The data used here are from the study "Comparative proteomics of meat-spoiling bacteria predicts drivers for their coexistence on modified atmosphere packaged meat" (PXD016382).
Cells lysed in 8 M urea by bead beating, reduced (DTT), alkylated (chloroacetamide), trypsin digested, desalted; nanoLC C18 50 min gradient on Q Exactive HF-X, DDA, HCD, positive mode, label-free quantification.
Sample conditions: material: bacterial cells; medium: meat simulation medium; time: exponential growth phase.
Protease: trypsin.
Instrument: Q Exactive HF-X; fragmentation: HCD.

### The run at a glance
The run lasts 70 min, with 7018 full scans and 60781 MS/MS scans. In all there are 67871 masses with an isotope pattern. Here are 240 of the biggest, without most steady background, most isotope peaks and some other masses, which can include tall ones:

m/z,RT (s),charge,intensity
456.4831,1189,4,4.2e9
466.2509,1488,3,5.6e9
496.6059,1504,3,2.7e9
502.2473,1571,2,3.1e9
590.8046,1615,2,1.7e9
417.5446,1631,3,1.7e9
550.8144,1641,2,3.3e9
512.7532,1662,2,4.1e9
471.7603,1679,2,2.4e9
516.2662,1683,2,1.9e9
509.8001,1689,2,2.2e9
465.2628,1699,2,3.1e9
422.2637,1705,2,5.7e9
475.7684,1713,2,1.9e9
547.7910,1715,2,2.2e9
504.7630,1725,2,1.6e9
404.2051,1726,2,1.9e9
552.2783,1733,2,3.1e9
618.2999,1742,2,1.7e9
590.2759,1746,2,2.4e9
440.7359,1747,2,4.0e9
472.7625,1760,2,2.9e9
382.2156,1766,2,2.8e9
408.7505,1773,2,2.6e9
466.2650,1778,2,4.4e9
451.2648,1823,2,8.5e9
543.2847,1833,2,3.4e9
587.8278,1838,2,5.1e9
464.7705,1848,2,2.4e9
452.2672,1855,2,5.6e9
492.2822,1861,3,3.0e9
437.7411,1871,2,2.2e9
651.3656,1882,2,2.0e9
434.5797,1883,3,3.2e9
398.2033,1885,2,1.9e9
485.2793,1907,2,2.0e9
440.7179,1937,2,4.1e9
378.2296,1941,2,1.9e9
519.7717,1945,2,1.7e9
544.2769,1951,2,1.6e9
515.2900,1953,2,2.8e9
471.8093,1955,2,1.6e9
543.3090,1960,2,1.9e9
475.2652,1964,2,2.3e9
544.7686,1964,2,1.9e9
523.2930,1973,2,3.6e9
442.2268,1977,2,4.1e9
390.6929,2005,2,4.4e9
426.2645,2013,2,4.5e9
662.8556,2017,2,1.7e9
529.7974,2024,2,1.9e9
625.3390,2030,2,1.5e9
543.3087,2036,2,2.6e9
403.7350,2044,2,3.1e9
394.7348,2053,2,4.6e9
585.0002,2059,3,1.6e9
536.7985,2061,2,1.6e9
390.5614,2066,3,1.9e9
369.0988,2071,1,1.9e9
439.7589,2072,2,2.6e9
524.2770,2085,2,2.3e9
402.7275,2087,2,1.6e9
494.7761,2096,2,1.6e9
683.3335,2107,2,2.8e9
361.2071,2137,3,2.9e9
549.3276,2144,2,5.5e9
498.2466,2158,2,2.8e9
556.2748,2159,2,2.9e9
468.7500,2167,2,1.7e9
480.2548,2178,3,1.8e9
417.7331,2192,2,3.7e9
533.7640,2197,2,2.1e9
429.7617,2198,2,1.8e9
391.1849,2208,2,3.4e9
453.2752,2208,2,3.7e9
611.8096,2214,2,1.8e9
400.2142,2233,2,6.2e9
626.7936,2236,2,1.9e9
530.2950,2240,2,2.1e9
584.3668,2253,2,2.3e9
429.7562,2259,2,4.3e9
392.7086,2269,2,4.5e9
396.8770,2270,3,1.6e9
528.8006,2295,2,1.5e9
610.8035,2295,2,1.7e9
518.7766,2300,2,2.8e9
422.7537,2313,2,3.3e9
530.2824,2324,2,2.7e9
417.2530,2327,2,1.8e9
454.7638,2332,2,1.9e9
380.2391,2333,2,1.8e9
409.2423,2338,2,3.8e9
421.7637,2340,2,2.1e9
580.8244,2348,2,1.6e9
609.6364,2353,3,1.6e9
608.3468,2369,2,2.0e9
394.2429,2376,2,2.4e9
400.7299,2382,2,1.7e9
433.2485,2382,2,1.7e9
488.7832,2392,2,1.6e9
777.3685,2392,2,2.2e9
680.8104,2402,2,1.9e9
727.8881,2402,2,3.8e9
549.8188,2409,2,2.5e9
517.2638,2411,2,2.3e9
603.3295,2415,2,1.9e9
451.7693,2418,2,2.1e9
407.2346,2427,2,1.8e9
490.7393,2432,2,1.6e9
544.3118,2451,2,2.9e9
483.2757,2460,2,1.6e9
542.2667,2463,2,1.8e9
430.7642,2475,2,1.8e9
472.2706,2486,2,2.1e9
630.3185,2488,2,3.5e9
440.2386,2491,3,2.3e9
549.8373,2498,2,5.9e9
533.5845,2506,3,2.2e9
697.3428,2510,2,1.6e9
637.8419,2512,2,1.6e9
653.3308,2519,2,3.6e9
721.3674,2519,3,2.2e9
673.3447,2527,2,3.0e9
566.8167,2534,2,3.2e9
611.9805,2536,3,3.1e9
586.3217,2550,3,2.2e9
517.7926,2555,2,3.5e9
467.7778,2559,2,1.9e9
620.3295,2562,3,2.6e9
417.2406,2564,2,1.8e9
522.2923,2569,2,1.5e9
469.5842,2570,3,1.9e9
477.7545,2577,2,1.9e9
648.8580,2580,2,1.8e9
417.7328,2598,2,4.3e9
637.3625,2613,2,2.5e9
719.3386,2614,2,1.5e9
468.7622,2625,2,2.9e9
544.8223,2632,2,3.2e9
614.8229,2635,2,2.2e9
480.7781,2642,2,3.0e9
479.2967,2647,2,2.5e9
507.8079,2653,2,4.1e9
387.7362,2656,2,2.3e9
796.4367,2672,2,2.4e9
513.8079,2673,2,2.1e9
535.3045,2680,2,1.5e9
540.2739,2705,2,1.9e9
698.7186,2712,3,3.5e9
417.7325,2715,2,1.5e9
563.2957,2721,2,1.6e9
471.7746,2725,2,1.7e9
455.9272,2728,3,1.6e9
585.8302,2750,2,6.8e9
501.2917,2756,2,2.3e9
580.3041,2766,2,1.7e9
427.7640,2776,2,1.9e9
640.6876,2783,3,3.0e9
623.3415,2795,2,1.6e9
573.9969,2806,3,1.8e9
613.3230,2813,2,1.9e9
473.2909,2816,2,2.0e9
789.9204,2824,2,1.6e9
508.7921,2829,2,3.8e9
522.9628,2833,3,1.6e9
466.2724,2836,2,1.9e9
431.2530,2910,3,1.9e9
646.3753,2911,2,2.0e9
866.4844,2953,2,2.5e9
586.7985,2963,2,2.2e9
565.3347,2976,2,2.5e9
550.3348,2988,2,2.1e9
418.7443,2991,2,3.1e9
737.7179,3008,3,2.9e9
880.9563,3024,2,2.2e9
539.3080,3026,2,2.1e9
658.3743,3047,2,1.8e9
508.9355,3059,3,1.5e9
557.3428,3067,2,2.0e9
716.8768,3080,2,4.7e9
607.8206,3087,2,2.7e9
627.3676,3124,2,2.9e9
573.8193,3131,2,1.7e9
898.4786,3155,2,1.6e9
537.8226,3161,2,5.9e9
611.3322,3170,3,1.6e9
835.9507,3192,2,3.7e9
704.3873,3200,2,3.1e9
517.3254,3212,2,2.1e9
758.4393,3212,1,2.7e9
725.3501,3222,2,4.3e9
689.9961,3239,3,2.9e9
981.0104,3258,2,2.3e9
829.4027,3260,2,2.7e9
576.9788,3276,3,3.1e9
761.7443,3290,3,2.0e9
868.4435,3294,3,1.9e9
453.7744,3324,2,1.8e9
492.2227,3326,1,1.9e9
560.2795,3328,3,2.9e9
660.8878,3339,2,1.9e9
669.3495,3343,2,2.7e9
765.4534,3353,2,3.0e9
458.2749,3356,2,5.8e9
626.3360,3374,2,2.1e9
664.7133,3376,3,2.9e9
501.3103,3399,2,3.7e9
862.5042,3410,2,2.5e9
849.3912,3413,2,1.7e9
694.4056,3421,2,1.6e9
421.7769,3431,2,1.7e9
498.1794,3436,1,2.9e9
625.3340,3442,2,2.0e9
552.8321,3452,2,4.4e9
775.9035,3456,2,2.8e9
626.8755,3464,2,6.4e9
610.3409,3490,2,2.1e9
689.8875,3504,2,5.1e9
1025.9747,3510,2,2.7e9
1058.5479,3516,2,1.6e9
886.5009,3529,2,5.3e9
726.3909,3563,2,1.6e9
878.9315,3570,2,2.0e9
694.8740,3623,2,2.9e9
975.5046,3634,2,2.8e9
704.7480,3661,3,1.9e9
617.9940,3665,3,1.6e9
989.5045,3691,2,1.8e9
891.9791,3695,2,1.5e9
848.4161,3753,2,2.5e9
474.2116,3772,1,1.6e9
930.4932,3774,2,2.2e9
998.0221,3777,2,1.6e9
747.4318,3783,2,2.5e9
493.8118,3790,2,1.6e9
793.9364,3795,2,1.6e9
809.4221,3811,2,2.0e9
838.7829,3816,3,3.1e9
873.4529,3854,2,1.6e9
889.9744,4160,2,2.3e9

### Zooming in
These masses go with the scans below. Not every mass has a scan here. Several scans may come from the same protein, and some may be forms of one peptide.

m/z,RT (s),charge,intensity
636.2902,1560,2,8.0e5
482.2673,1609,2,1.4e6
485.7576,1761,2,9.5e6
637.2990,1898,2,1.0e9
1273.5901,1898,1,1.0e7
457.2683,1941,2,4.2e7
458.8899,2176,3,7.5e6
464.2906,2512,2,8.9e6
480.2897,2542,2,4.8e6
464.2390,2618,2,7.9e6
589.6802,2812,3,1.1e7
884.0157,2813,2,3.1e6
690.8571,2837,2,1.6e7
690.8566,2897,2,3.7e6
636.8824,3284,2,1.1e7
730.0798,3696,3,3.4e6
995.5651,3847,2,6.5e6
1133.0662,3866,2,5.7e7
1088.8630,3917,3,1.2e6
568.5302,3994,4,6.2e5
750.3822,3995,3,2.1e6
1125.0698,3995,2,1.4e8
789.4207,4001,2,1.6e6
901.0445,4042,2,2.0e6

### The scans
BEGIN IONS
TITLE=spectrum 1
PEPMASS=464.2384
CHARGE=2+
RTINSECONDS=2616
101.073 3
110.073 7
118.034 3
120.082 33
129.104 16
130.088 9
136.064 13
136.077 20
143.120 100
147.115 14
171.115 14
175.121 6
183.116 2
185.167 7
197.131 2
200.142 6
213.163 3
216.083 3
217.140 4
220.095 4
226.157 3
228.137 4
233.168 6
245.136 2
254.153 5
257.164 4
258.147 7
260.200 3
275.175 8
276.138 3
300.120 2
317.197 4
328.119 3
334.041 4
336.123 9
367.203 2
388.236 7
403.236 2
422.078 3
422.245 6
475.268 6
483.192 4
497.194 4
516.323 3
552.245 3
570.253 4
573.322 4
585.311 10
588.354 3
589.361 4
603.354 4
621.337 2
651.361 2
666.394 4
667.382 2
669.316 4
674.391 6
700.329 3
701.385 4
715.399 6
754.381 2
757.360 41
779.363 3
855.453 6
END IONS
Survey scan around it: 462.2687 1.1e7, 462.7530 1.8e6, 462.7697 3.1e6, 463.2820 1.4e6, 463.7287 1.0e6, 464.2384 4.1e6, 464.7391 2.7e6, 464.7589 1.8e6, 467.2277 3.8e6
Sequence: GIGDYFQK, 99%
Fragment matches:
a2	143.120
y6	757.360
Imm-F	120.082
Imm-Y	136.077
y1-18	129.104
b2	171.115
y1	147.115
y4	585.311
int. GDY	336.123
y1-17	130.088
y2	275.175
y2-17	258.147
y3	422.245
a3	200.142
y2-18	257.164
int. GDYF	483.192
b3	228.137
int. FQ	276.138
Imm-Q	101.073

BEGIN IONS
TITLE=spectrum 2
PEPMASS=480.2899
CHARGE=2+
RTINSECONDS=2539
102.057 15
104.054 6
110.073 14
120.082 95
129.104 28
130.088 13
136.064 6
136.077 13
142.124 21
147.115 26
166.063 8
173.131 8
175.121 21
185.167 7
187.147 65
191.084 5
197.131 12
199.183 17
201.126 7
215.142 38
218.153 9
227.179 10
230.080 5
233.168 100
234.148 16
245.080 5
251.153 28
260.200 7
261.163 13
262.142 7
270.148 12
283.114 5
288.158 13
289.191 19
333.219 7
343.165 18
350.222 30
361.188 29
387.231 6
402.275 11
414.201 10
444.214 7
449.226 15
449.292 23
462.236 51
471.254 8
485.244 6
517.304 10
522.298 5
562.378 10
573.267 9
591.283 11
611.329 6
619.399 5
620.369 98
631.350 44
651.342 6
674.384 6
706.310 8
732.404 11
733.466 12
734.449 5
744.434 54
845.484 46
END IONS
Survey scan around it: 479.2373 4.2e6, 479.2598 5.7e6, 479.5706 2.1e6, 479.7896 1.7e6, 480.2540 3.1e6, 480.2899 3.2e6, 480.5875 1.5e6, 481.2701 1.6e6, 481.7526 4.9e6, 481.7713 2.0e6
Sequence: ITINDIAAK selected as M+1, 99%
Fragment matches:
a2	187.147
y7	744.434
y8	845.484
y6	631.350
b2	215.142
y1-18	129.104
y1	147.115
y3	289.191
int. IND	343.165
y1-17	130.088
b2-18	197.131
y4	402.275
y5	517.304
int. NDIA	414.201
y2	218.153
y2-17	201.126
int. TIND	444.214

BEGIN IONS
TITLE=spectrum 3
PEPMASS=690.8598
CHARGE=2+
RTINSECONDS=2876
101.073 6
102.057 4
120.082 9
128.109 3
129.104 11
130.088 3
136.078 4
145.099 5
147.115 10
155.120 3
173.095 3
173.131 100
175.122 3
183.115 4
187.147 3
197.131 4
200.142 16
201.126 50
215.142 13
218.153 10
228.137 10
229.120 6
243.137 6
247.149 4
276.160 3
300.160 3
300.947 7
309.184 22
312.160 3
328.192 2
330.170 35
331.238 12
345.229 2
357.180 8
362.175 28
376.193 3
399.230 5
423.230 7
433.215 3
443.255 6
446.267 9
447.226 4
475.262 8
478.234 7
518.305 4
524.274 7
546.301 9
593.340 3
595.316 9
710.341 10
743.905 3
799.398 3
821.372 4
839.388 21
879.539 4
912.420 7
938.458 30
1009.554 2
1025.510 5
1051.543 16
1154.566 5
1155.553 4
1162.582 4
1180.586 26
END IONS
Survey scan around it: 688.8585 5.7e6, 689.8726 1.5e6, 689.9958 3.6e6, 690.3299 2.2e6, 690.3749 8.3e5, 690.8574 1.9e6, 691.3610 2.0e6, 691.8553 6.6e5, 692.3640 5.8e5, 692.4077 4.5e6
Sequence: TVEIVEDATFEK, 99%
Fragment matches:
a2	173.131
b2	201.126
b3	330.170
y8	938.458
y10	1180.586
y7	839.388
y9	1051.543
int. EI-28	215.142
y1-18	129.104
y6	710.341
y1	147.115
y5	595.316
Imm-F	120.082
y4	524.274
y3	423.230
int. EI	243.137
int. VE	229.120
b4	443.255
int. AT-28	145.099
b2-18	183.115
y10-18	1162.582
y7-18	821.372
Imm-E	102.057
y2	276.160
y1-17	130.088
b3-18	312.160
int. AT	173.095

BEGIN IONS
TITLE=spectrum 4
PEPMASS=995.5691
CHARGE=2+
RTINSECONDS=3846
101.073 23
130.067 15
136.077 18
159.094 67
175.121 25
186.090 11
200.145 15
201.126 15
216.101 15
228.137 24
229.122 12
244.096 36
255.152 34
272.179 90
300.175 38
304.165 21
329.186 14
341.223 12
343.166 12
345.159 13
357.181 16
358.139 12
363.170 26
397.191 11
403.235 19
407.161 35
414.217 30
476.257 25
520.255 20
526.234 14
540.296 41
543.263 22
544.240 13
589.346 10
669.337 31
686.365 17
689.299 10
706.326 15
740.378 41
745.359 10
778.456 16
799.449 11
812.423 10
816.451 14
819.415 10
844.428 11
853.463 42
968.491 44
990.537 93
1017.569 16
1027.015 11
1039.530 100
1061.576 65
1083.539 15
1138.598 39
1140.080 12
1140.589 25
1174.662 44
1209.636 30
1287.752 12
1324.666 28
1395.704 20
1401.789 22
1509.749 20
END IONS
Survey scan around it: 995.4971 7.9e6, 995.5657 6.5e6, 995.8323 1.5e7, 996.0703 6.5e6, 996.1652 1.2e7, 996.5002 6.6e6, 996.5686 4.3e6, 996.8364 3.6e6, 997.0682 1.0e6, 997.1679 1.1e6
Sequence: FSQLLNLLAPDGQYALVK, 90%
Fragment matches:
y9	990.537
y10	1061.576
y11	1174.662
b3	363.170
b4	476.257
Imm-Q	101.073
y13	1401.789
Imm-Y	136.077
b6-17	686.365
y7	778.456
int. SQL	329.186
b3-18	345.159
y12	1287.752
int. LLN	341.223
b7-17	799.449
b5	589.346

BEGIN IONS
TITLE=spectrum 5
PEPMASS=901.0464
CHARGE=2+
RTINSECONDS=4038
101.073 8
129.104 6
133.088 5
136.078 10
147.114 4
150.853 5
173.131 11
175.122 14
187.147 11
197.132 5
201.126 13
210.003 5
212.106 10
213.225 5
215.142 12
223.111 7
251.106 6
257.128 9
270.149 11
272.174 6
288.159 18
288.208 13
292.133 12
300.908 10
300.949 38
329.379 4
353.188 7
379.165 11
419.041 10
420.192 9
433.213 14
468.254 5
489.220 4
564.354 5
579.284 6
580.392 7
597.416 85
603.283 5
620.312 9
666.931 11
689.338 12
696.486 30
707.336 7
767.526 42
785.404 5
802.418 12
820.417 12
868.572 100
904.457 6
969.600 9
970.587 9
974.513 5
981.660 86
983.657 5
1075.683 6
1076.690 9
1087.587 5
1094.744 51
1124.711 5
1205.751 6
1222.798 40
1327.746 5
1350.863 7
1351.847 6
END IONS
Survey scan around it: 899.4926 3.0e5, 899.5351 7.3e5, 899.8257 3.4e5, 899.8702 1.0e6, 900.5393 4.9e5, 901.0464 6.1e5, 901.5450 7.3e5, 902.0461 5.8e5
Sequence: SLSYQQLLTAVPLVLR, 99%
Fragment matches:
y8	868.572
y9	981.660
y5	597.416
y10	1094.744
y7	767.526
y11	1222.798
y6	696.486
b3	288.159
y1	175.122
b4-18	433.213
y2	288.208
b2	201.126
int. LT	215.142
int. YQ	292.133
b7-18	802.418
b6-18	689.338
a2	173.131
y12-18^2+	666.931
int. SYQ	379.165
int. LT-28	187.147
b3-18	270.149
Imm-Y	136.078
int. QQ	257.128
int. YQQ	420.192
Imm-Q	101.073
y5-17	580.392
y12	1350.863
int. SY-28	223.111
int. SY	251.106
b5	579.284
b10-18	1087.587
int. VP	197.132

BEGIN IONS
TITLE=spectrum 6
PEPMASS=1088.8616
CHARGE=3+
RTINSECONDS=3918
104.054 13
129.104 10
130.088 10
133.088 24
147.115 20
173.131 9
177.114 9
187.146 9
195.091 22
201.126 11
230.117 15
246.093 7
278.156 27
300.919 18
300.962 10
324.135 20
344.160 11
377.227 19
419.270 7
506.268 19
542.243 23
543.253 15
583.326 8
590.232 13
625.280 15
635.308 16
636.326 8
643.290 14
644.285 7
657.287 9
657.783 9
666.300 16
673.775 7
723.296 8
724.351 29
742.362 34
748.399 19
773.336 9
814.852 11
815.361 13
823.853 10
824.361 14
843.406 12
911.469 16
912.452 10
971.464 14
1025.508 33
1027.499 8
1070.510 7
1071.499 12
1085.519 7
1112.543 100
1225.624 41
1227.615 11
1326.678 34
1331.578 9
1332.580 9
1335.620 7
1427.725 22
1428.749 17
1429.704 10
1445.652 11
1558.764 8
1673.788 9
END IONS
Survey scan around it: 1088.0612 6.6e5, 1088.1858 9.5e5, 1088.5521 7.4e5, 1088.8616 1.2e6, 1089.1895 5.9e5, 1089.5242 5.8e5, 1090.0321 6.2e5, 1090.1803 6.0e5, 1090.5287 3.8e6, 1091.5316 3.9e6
Sequence: unassigned

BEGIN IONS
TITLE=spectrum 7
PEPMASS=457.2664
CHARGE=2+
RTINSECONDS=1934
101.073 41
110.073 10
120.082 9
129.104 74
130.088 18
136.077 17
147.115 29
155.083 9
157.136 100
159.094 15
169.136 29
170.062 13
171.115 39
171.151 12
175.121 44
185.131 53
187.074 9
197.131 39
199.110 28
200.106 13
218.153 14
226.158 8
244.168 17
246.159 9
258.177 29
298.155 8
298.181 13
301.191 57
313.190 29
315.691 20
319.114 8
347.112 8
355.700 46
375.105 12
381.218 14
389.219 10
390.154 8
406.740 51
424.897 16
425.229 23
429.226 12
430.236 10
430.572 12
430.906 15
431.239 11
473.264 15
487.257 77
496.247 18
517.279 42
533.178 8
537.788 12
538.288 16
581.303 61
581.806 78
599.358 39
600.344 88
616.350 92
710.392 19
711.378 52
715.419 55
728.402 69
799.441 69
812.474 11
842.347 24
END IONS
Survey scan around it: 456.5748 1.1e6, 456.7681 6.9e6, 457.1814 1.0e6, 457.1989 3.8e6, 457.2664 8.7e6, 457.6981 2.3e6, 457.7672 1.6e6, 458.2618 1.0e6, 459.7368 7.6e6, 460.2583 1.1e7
Sequence: TPVVQVDR, 95%
Fragment matches:
y5	616.350
y6	715.419
y7^2+	406.740
y1	175.121
y4	517.279
Imm-Q	101.073
a2	171.115
b2	199.110
b3	298.181
y7	812.474
y3	389.219
Another precursor seems to contribute: LAQLGEGPK, charge 2, m/z 456.77; its peaks: y1 147.115, b2 185.131, y2 244.168, y3 301.191, b3 313.190, y4 430.236, y5 487.257, y6 600.344, y7 728.402, y8 799.441

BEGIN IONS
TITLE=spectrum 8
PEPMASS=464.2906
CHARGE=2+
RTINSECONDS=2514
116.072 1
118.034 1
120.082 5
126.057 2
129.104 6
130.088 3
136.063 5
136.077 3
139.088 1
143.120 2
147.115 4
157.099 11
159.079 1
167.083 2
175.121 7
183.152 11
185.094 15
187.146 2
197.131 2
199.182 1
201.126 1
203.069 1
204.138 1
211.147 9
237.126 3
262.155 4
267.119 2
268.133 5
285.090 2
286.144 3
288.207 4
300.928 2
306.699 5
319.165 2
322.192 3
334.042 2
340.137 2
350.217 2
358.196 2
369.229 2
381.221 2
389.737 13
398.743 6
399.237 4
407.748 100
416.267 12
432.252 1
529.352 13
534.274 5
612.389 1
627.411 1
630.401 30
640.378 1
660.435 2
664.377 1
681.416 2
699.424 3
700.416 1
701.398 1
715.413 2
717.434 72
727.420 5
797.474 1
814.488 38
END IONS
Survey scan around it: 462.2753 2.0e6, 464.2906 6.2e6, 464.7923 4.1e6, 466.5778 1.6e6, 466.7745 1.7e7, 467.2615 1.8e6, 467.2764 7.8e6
Sequence: IPSTIQLR, 99%
Fragment matches:
y7^2+	407.748
y6	717.434
y7	814.488
y5	630.401
int. PS	185.094
y4	529.352
y3	416.267
a2	183.152
int. PS-28	157.099
b2	211.147
y1	175.121
y7-18^2+	398.743
y5-18^2+	306.699
int. PST-18	268.133
y3-17	399.237
y2	288.207
y6-18	699.424
int. PST	286.144
int. PS-18	167.083
b4-18	381.221
y6-18^2+	350.217
b6	640.378
y5-18	612.389

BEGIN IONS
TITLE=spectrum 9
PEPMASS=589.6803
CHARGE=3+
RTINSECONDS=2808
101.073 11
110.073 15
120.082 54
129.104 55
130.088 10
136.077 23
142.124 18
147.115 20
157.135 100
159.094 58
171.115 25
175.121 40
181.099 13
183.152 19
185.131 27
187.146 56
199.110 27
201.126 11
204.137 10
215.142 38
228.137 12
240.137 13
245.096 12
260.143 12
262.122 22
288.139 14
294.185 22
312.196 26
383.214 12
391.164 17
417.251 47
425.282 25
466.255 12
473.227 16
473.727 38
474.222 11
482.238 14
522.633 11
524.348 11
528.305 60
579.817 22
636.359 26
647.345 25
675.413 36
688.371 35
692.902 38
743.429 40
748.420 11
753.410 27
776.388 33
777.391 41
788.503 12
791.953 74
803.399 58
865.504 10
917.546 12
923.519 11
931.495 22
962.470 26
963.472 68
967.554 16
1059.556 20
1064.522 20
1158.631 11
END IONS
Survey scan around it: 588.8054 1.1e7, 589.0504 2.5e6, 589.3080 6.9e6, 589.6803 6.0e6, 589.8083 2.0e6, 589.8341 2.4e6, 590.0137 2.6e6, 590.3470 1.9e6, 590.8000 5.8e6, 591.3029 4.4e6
Sequence: AIPTLLVQKDGEVVER, 99%
Fragment matches:
a2	157.135
y14^2+	791.953
y14^3+	528.305
y7	803.399
y13^2+	743.429
y1	175.121
y12^2+	692.902
y6	688.371
b2	185.131
y11^2+	636.359
int. IPT	312.196
int. IPTL	425.282
y8	931.495
int. IPT-18	294.185
y10^2+	579.817
y9	1059.556
y8^2+	466.255
y10	1158.631
Imm-Q	101.073
int. PTLLV	524.348

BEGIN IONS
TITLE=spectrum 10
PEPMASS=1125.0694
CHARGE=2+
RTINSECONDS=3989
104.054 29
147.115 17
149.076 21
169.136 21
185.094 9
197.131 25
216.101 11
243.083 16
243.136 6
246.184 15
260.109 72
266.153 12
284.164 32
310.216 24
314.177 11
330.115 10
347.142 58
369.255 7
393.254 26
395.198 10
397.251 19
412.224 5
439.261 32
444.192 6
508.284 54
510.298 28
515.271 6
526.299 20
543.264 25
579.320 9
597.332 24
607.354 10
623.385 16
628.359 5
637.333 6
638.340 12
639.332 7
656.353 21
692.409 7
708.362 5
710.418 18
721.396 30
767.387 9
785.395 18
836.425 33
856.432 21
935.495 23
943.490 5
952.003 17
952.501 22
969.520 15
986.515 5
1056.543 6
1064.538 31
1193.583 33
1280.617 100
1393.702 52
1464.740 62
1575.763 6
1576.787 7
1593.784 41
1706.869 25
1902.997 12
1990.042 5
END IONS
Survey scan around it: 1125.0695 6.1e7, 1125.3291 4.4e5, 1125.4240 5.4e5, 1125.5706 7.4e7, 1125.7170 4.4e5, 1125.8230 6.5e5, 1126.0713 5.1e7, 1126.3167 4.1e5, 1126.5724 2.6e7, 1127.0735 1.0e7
Sequence: MQSPVLEALSEEVDNVDFVK, 99%
Fragment matches:
y11	1280.617
b2	260.109
y13	1464.740
b3	347.142
y4	508.284
y12	1393.702
y14	1593.784
y7	836.425
y10	1193.583
int. SPV	284.164
int. PVLE	439.261
y9	1064.538
y6	721.396
Imm-M	104.054
int. PVLEA	510.298
y3	393.254
int. PV	197.131
y15	1706.869
b5	543.264
int. PVL	310.216
y8	935.495
b9-17	952.501
int. PV-28	169.136
b6	656.353
b8	856.432
int. SPVL	397.251
b7	785.395
y1	147.115
y17^2+	952.003
b2-17	243.083
int. PVLEAL	623.385
b9	969.520
y2	246.184
int. SPV-18	266.153
y17	1902.997
b6-18	638.340
int. QS	216.101
int. LEA	314.177
y5	607.354
b3-17	330.115
int. SP	185.094
b7-18	767.387
y14-18	1575.763
b4	444.192
int. LE	243.136
a5	515.271
b10	1056.543
int. QSPV	412.224
y17-17^2+	943.490
a6	628.359
y18	1990.042
y18-18^2+	986.515

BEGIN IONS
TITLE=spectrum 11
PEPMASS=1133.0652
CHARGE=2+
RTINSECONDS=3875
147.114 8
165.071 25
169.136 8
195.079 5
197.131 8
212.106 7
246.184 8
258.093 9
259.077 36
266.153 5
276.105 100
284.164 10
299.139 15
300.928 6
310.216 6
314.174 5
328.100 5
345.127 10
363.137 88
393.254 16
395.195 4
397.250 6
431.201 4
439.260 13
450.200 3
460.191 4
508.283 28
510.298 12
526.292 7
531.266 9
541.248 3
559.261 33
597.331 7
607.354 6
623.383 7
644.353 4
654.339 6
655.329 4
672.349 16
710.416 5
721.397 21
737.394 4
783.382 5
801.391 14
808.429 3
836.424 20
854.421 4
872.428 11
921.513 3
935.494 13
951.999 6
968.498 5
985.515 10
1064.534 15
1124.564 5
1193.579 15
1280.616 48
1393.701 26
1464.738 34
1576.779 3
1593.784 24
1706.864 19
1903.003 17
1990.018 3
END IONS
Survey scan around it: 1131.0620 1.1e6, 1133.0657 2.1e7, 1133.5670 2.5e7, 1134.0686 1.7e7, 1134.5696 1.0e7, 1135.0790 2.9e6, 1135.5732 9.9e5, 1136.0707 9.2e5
Against scan 10, this peptide measures about 15.99 Da heavier. The peaks in common include that scan's y11, y12, y13, y14, y15, y17, y17^2+ and y18. Shifted by that mass: scan 10's b2 to 276.105, b3 to 363.137, b4 to 460.191, b5 to 559.261, b6 to 672.349.
Sequence: M[Oxidation]QSPVLEALSEEVDNVDFVK, 99%
Fragment matches:
b2	276.105
b3	363.137
y11	1280.616
b2-17	259.077
y13	1464.738
b5	559.261
y4	508.283
y12	1393.701
y14	1593.784
y6	721.397
y7	836.424
y15	1706.864
y17	1903.003
b6	672.349
y3	393.254
y10	1193.579
y9	1064.534
b3-64	299.139
b7	801.391
y8	935.494
int. PVLE	439.260
int. PVLEA	510.298
b8	872.428
int. SPV	284.164
b9	985.515
b3-18	345.127
b2-18	258.093
a5	531.266
y1	147.114
int. PV-28	169.136
y2	246.184
int. PV	197.131
int. PVLEAL	623.383
b2-64	212.106
y17^2+	951.999
int. PVL	310.216
int. SPVL	397.250
y5	607.354
b6-18	654.339
b7-18	783.382
int. SPV-18	266.153
int. LEA	314.174
b8-18	854.421
a6	644.353
b7-64	737.394
b4	460.191
y18	1990.018
b9-64	921.513
b5-18	541.248
b8-64	808.429

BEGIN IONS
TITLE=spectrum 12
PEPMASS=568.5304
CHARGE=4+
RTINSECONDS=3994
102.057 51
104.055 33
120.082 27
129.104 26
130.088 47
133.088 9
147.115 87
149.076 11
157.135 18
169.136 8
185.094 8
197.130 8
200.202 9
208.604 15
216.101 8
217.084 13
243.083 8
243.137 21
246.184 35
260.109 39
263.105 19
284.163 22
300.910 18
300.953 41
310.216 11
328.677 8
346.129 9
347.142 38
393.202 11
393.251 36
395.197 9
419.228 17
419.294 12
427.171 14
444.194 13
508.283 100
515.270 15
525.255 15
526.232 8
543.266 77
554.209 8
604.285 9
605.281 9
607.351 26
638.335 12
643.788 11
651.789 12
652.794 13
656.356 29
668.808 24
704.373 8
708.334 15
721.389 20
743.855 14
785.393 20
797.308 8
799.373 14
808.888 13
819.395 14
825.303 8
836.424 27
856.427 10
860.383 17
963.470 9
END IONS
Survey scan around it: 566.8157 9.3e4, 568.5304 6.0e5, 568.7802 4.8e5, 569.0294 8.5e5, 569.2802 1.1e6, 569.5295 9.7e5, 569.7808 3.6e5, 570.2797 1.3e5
Relative to scan 10, the neutral mass is about 21.97 Da heavier. Recurring here: scan 10's b8, y1, y2, y3, y4, y5, y6 and y7.
Sequence: MQSPVLEALSEEVDNVDFVK plus a sodium ion in place of a proton (+21.982 Da), site not determined, 90%
Fragment matches:
y4	508.283
y1	147.115
b5	543.266
Imm-E	102.057
y1-17	130.088
b2	260.109
b3	347.142
y3	393.251
y2	246.184
Imm-M	104.055
b6	656.356
Imm-F	120.082
y7	836.424
y1-18	129.104
y5	607.351
int. SPV	284.163
int. LE	243.137
b7	785.393
y6	721.389
int. DF	263.105
b5-18	525.255
a5	515.270
y12^2+	708.334
y14-18^2+	799.373
y7-17	819.395
b4-17	427.171
y13^2+	743.855
b4	444.194
b6-18	638.335
y11^2+	651.789
int. PVL	310.216
b8	856.427
b5-17	526.232
int. QS	216.101
int. SP	185.094
b2-17	243.083
y6-17	704.373
y3^2+	197.130

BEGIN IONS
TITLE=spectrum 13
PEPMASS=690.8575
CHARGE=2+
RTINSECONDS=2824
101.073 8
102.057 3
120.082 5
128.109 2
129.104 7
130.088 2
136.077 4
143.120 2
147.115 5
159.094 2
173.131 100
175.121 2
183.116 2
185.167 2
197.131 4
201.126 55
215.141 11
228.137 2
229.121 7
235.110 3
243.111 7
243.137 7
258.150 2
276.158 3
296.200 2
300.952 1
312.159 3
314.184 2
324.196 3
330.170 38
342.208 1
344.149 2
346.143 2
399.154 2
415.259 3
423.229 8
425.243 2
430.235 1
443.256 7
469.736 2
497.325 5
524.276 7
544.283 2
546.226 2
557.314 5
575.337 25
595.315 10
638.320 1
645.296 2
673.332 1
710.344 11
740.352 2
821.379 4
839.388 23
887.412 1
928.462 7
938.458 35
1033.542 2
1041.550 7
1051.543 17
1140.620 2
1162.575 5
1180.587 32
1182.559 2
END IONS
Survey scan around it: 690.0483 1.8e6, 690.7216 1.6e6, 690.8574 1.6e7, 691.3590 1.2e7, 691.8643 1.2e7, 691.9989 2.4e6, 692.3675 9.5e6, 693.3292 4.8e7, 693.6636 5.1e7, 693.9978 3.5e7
Same precursor as scan 3. Recurring here: that scan's y3, y4, y5, y6, y7, y8, y9 and y10.
Sequence: TVEIVEDATFEK, 99%
Fragment matches:
a2	173.131
b2	201.126
b3	330.170
y8	938.458
y10	1180.587
y7	839.388
y9	1051.543
y6	710.344
int. EI-28	215.141
y5	595.315
y3	423.229
y4	524.276
b4	443.256
int. EI	243.137
int. VE	229.121
y1-18	129.104
Imm-F	120.082
y1	147.115
y10-18	1162.575
y7-18	821.379
a4	415.259
y2	276.158
int. VEI-18	324.196
Imm-E	102.057
b3-18	312.159
y2-18	258.150
y9-18	1033.542
y1-17	130.088
b2-18	183.116
int. VED	344.149
y8^2+	469.736
b4-18	425.243
int. VEI	342.208

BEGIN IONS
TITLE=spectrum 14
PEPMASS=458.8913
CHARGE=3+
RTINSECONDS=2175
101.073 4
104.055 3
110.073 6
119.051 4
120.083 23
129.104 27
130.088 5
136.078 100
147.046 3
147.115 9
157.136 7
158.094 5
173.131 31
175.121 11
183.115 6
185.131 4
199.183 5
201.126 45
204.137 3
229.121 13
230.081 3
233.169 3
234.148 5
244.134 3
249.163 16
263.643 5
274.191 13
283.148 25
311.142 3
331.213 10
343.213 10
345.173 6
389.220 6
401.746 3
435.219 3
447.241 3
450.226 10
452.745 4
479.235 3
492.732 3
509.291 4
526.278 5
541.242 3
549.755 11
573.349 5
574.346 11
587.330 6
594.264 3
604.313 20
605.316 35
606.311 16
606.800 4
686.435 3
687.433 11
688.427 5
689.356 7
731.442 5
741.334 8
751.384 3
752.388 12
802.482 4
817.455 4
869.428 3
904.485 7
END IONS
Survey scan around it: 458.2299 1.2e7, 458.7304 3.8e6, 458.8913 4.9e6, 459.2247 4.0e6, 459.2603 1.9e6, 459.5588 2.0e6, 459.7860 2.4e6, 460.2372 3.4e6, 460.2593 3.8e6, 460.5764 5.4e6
Sequence: YLNDKFDNMSK, 99%
Fragment matches:
Imm-Y	136.078
y1-18	129.104
Imm-F	120.083
a2	249.163
y9^2+	549.755
y1	147.115
y6	741.334
y1-17	130.088
y2	234.148
y5	594.264
y4	479.235
y7^2+	435.219
y9-17^2+	541.242
y8^2+	492.732
Imm-M	104.055
y7	869.428

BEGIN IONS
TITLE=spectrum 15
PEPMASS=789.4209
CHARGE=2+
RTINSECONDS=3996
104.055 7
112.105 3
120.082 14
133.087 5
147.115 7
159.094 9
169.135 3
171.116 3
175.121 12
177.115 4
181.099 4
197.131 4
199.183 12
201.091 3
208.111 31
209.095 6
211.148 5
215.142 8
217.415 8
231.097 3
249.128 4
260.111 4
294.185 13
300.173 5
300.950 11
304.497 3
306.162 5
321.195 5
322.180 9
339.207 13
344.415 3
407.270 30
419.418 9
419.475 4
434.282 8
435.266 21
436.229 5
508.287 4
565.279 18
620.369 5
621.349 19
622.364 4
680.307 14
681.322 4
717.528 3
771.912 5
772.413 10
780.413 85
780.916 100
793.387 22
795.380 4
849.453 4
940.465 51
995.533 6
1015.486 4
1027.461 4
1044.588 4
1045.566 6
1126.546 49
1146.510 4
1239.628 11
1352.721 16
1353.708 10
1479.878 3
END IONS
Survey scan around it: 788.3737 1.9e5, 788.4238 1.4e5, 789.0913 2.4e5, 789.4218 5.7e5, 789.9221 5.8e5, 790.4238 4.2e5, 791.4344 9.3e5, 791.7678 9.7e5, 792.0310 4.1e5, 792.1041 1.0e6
Sequence: QPIIWFLDEFNR, 99%
Fragment matches:
prec-18^2+ M+1	780.916
prec-18^2+	780.413
y7	940.465
y8	1126.546
b2-18	208.111
y6	793.387
b4-17	435.266
b5-17	621.349
y4	565.279
y10	1352.721
Imm-F	120.082
y5	680.307
b3	339.207
y1	175.121
y9	1239.628
Imm-W	159.094
b3-17	322.180
b4-18	434.282
b2-17	209.095
int. IW	300.173
b3-18	321.195
b5-18	620.369
int. PI	211.148

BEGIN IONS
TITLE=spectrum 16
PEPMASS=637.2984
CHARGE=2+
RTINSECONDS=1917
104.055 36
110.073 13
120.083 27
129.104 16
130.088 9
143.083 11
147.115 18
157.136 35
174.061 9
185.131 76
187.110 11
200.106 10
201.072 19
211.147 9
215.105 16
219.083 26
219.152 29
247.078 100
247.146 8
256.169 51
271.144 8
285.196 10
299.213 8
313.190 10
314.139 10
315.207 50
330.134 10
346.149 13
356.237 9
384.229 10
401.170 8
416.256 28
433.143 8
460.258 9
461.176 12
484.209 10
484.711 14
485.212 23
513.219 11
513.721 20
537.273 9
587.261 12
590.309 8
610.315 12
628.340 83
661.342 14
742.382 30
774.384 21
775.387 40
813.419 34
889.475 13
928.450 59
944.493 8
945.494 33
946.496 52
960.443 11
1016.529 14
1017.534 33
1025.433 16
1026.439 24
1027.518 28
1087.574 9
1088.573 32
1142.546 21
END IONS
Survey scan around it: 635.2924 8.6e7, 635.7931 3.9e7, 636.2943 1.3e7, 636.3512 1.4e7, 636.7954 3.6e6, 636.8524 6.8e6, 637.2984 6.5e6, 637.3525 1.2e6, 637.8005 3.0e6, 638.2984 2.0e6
Sequence: MDVDANPDTPAK, 99%
Fragment matches:
b2	247.078
y6	628.340
y9	928.450
y3	315.207
Imm-M	104.055
y8	813.419
y7	742.382
y4	416.256
y10	1027.518
a2	219.083
y11	1142.546
y1	147.115
y1-18	129.104
b3	346.149
b4	461.176
int. PDT	314.139
int. DVD	330.134
y1-17	130.088
int. DVDA	401.170

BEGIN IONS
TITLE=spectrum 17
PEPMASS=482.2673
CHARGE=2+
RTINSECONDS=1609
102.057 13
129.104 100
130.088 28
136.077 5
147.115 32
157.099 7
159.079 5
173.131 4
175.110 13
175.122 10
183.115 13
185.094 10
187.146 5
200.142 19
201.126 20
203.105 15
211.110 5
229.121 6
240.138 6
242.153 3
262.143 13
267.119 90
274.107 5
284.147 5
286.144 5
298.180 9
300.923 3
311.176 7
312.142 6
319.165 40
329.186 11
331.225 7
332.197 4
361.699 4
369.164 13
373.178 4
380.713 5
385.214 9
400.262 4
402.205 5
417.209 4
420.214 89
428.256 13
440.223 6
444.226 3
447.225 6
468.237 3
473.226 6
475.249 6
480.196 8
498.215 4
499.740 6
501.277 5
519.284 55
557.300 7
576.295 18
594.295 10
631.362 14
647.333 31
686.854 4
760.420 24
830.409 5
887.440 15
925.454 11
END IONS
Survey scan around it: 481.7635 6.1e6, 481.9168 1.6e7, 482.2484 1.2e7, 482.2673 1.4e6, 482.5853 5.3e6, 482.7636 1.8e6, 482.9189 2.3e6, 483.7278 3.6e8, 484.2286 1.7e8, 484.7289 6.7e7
Sequence: TTLATYHR selected as M+1, 99%
Fragment matches:
y5	647.333
y6	760.420
y4	576.295
b2	203.105
a2	175.110
b2-18	185.094
y1	175.122
b3-18	298.180
y3	475.249
Imm-Y	136.077
y6^2+	380.713

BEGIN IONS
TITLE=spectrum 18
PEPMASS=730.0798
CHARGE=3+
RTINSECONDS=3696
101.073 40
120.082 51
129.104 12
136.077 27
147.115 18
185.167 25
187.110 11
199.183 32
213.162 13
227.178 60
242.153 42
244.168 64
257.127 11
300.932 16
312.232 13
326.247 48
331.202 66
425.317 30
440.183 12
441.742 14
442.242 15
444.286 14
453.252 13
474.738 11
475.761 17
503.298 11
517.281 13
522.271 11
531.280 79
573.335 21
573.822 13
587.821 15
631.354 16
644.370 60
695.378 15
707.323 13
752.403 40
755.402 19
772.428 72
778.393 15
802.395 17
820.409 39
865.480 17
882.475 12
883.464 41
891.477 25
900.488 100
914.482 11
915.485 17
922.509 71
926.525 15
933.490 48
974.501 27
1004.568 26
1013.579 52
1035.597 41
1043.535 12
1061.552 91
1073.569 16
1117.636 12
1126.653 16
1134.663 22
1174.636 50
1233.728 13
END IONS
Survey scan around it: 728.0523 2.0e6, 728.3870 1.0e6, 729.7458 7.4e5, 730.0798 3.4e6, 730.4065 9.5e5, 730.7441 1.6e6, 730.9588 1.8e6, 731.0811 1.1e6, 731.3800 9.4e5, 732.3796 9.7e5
Sequence: FGYTHTLIQIIQQAELSPK selected as M+1, 99%
Fragment matches:
y8	900.488
b9	1061.552
b9^2+	531.280
y7	772.428
y3	331.202
y2	244.168
y6	644.370
int. LI	227.178
y9	1013.579
Imm-F	120.082
b10	1174.636
b8	933.490
int. IQ	242.153
y8-17	883.464
Imm-Q	101.073
b7	820.409
int. LI-28	199.183
Imm-Y	136.077
y5	573.335
y7-17	755.402
y1	147.115
b7-18	802.395
b8-18	915.485
y10	1126.653
b10^2+	587.821
y8-18^2+ M+1	442.242
y4	444.286
y8-18^2+	441.742
b6	707.323
int. THTL	453.252
b9-18	1043.535
y1-18	129.104
y8-18	882.475
b9-18^2+	522.271
int. QQ	257.127

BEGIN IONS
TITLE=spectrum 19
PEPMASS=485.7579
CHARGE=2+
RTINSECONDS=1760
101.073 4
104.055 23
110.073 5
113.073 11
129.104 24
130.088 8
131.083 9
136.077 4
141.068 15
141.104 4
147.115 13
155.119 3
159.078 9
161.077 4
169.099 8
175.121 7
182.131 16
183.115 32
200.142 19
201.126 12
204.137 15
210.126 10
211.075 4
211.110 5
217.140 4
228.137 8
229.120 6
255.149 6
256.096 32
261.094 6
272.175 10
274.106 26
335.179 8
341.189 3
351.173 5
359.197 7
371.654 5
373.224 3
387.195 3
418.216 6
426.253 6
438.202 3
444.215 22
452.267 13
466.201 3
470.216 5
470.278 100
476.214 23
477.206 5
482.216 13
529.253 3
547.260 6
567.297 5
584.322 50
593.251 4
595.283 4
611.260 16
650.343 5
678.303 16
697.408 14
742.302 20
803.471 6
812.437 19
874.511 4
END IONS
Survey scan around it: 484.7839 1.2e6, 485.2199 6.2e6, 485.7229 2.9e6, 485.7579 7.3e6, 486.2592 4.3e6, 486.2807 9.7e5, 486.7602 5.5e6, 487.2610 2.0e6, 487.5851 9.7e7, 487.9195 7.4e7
Sequence: GTDLNPTPR, 99%
Fragment matches:
y4	470.278
y5	584.322
b3-18	256.096
b3	274.106
int. TDLN	444.215
y7	812.437
int. LN-28	200.142
b2-18	141.068
y6	697.408
y4-18	452.267
int. DL-28	201.126
y2	272.175
a2	131.083
b2	159.078
int. LN	228.137
a4	359.197
y1	175.121
int. DL	229.120
y2-17	255.149
y5-17	567.297
b4	387.195
y3	373.224

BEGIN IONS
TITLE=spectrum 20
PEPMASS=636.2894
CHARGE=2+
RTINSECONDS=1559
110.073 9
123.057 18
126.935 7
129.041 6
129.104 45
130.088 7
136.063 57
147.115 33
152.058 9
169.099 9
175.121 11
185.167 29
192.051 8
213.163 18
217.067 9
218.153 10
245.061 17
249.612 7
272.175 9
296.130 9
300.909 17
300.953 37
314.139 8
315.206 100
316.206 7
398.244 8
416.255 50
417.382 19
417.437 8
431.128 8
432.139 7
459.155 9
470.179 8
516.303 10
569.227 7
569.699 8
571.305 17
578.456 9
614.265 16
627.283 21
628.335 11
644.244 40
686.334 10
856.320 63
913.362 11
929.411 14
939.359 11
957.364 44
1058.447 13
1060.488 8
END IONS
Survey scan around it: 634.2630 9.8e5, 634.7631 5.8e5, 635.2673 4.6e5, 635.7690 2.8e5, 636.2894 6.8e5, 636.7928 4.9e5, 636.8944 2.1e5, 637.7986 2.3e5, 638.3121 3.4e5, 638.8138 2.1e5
Against scan 16, this peptide measures about 2.02 Da lighter. Recurring here: scan 16's y1, y3, y4 and y6. Moved by the same mass: that scan's b2 to 245.061, b4 to 459.155.
Sequence: M[Oxidation]D[Dehydrated]VDANPDTPAK, 85%; or M[Oxidation]DVD[Dehydrated]ANPDTPAK, 5%
The site of the modification is ambiguous.
Fragment matches for the leading candidate:
y3	315.206
b8	856.320
y4	416.255
y1-18	129.104
b9	957.364
b6	644.244
y1	147.115
prec-18^2+	627.283
b2	245.061
b9-18	939.359
y6	628.335
y2	218.153
a2	217.067
int. PA	169.099
b4	459.155
y4-18	398.244
int. PDT	314.139
y1-17	130.088

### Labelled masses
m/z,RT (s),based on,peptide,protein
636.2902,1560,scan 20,M[Oxidation]D[Dehydrated]VDANPDTPAK (site uncertain),trxA
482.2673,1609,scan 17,TTLATYHR selected as M+1,LacI family DNA-binding transcriptional regulator (A0AB35G0D9)
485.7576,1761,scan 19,GTDLNPTPR,ATP-binding protein (A0AB35FXW3)
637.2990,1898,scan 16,MDVDANPDTPAK,trxA
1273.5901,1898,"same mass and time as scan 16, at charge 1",MDVDANPDTPAK,trxA
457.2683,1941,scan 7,TPVVQVDR,LacI family DNA-binding transcriptional regulator (A0AB35G0D9)
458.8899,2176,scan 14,YLNDKFDNMSK,LacI family DNA-binding transcriptional regulator (A0AB35G0D9)
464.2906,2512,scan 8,IPSTIQLR,LacI family DNA-binding transcriptional regulator (A0AB35G0D9)
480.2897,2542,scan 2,ITINDIAAK selected as M+1,LacI family DNA-binding transcriptional regulator (A0AB35G0D9)
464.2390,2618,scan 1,GIGDYFQK,LacI family DNA-binding transcriptional regulator (A0AB35G0D9)
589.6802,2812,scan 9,AIPTLLVQKDGEVVER,trxA (or a close relative)
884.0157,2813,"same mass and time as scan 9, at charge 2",AIPTLLVQKDGEVVER,trxA (or a close relative)
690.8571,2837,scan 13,TVEIVEDATFEK,trxA
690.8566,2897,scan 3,TVEIVEDATFEK,trxA
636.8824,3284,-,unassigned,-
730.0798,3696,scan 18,FGYTHTLIQIIQQAELSPK selected as M+1,ATP-binding protein (A0AB35FXW3)
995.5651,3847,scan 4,FSQLLNLLAPDGQYALVK,ATP-binding protein (A0AB35FXW3)
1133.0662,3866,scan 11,M[Oxidation]QSPVLEALSEEVDNVDFVK,trxA
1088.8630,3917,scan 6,unassigned,-
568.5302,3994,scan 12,MQSPVLEALSEEVDNVDFVK with a sodium ion in place of a proton (+21.982 Da); the site is not settled,trxA
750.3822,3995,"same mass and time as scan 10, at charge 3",MQSPVLEALSEEVDNVDFVK,trxA
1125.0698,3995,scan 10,MQSPVLEALSEEVDNVDFVK,trxA
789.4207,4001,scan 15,QPIIWFLDEFNR,ATP-binding protein (A0AB35FXW3)
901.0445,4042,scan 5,SLSYQQLLTAVPLVLR,ATP-binding protein (A0AB35FXW3)

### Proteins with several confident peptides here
- Scans 1, 2, 7, 8, 14 and 17: 6 peptides of LacI family DNA-binding transcriptional regulator (KII88_07165, A0AB35G0D9). These scans cover residues 5-13, 24-34, 84-91, 143-150, 230-237 and 318-325 of its 328 residues.
- Scans 3, 9, 10, 11, 12, 13, 16 and 20: 4 peptides of Thioredoxin (trxA, A0AB35FYL9). These scans cover residues 2-13, 34-65 and 70-85 of its 104 residues. 1 of the peptides could also come from a close relative.
- Scans 4, 5, 15, 18 and 19: 5 peptides of ATP-binding protein (KII88_02285, A0AB35FXW3). These scans cover residues 2-17, 86-116, 223-231 and 335-352 of its 384 residues.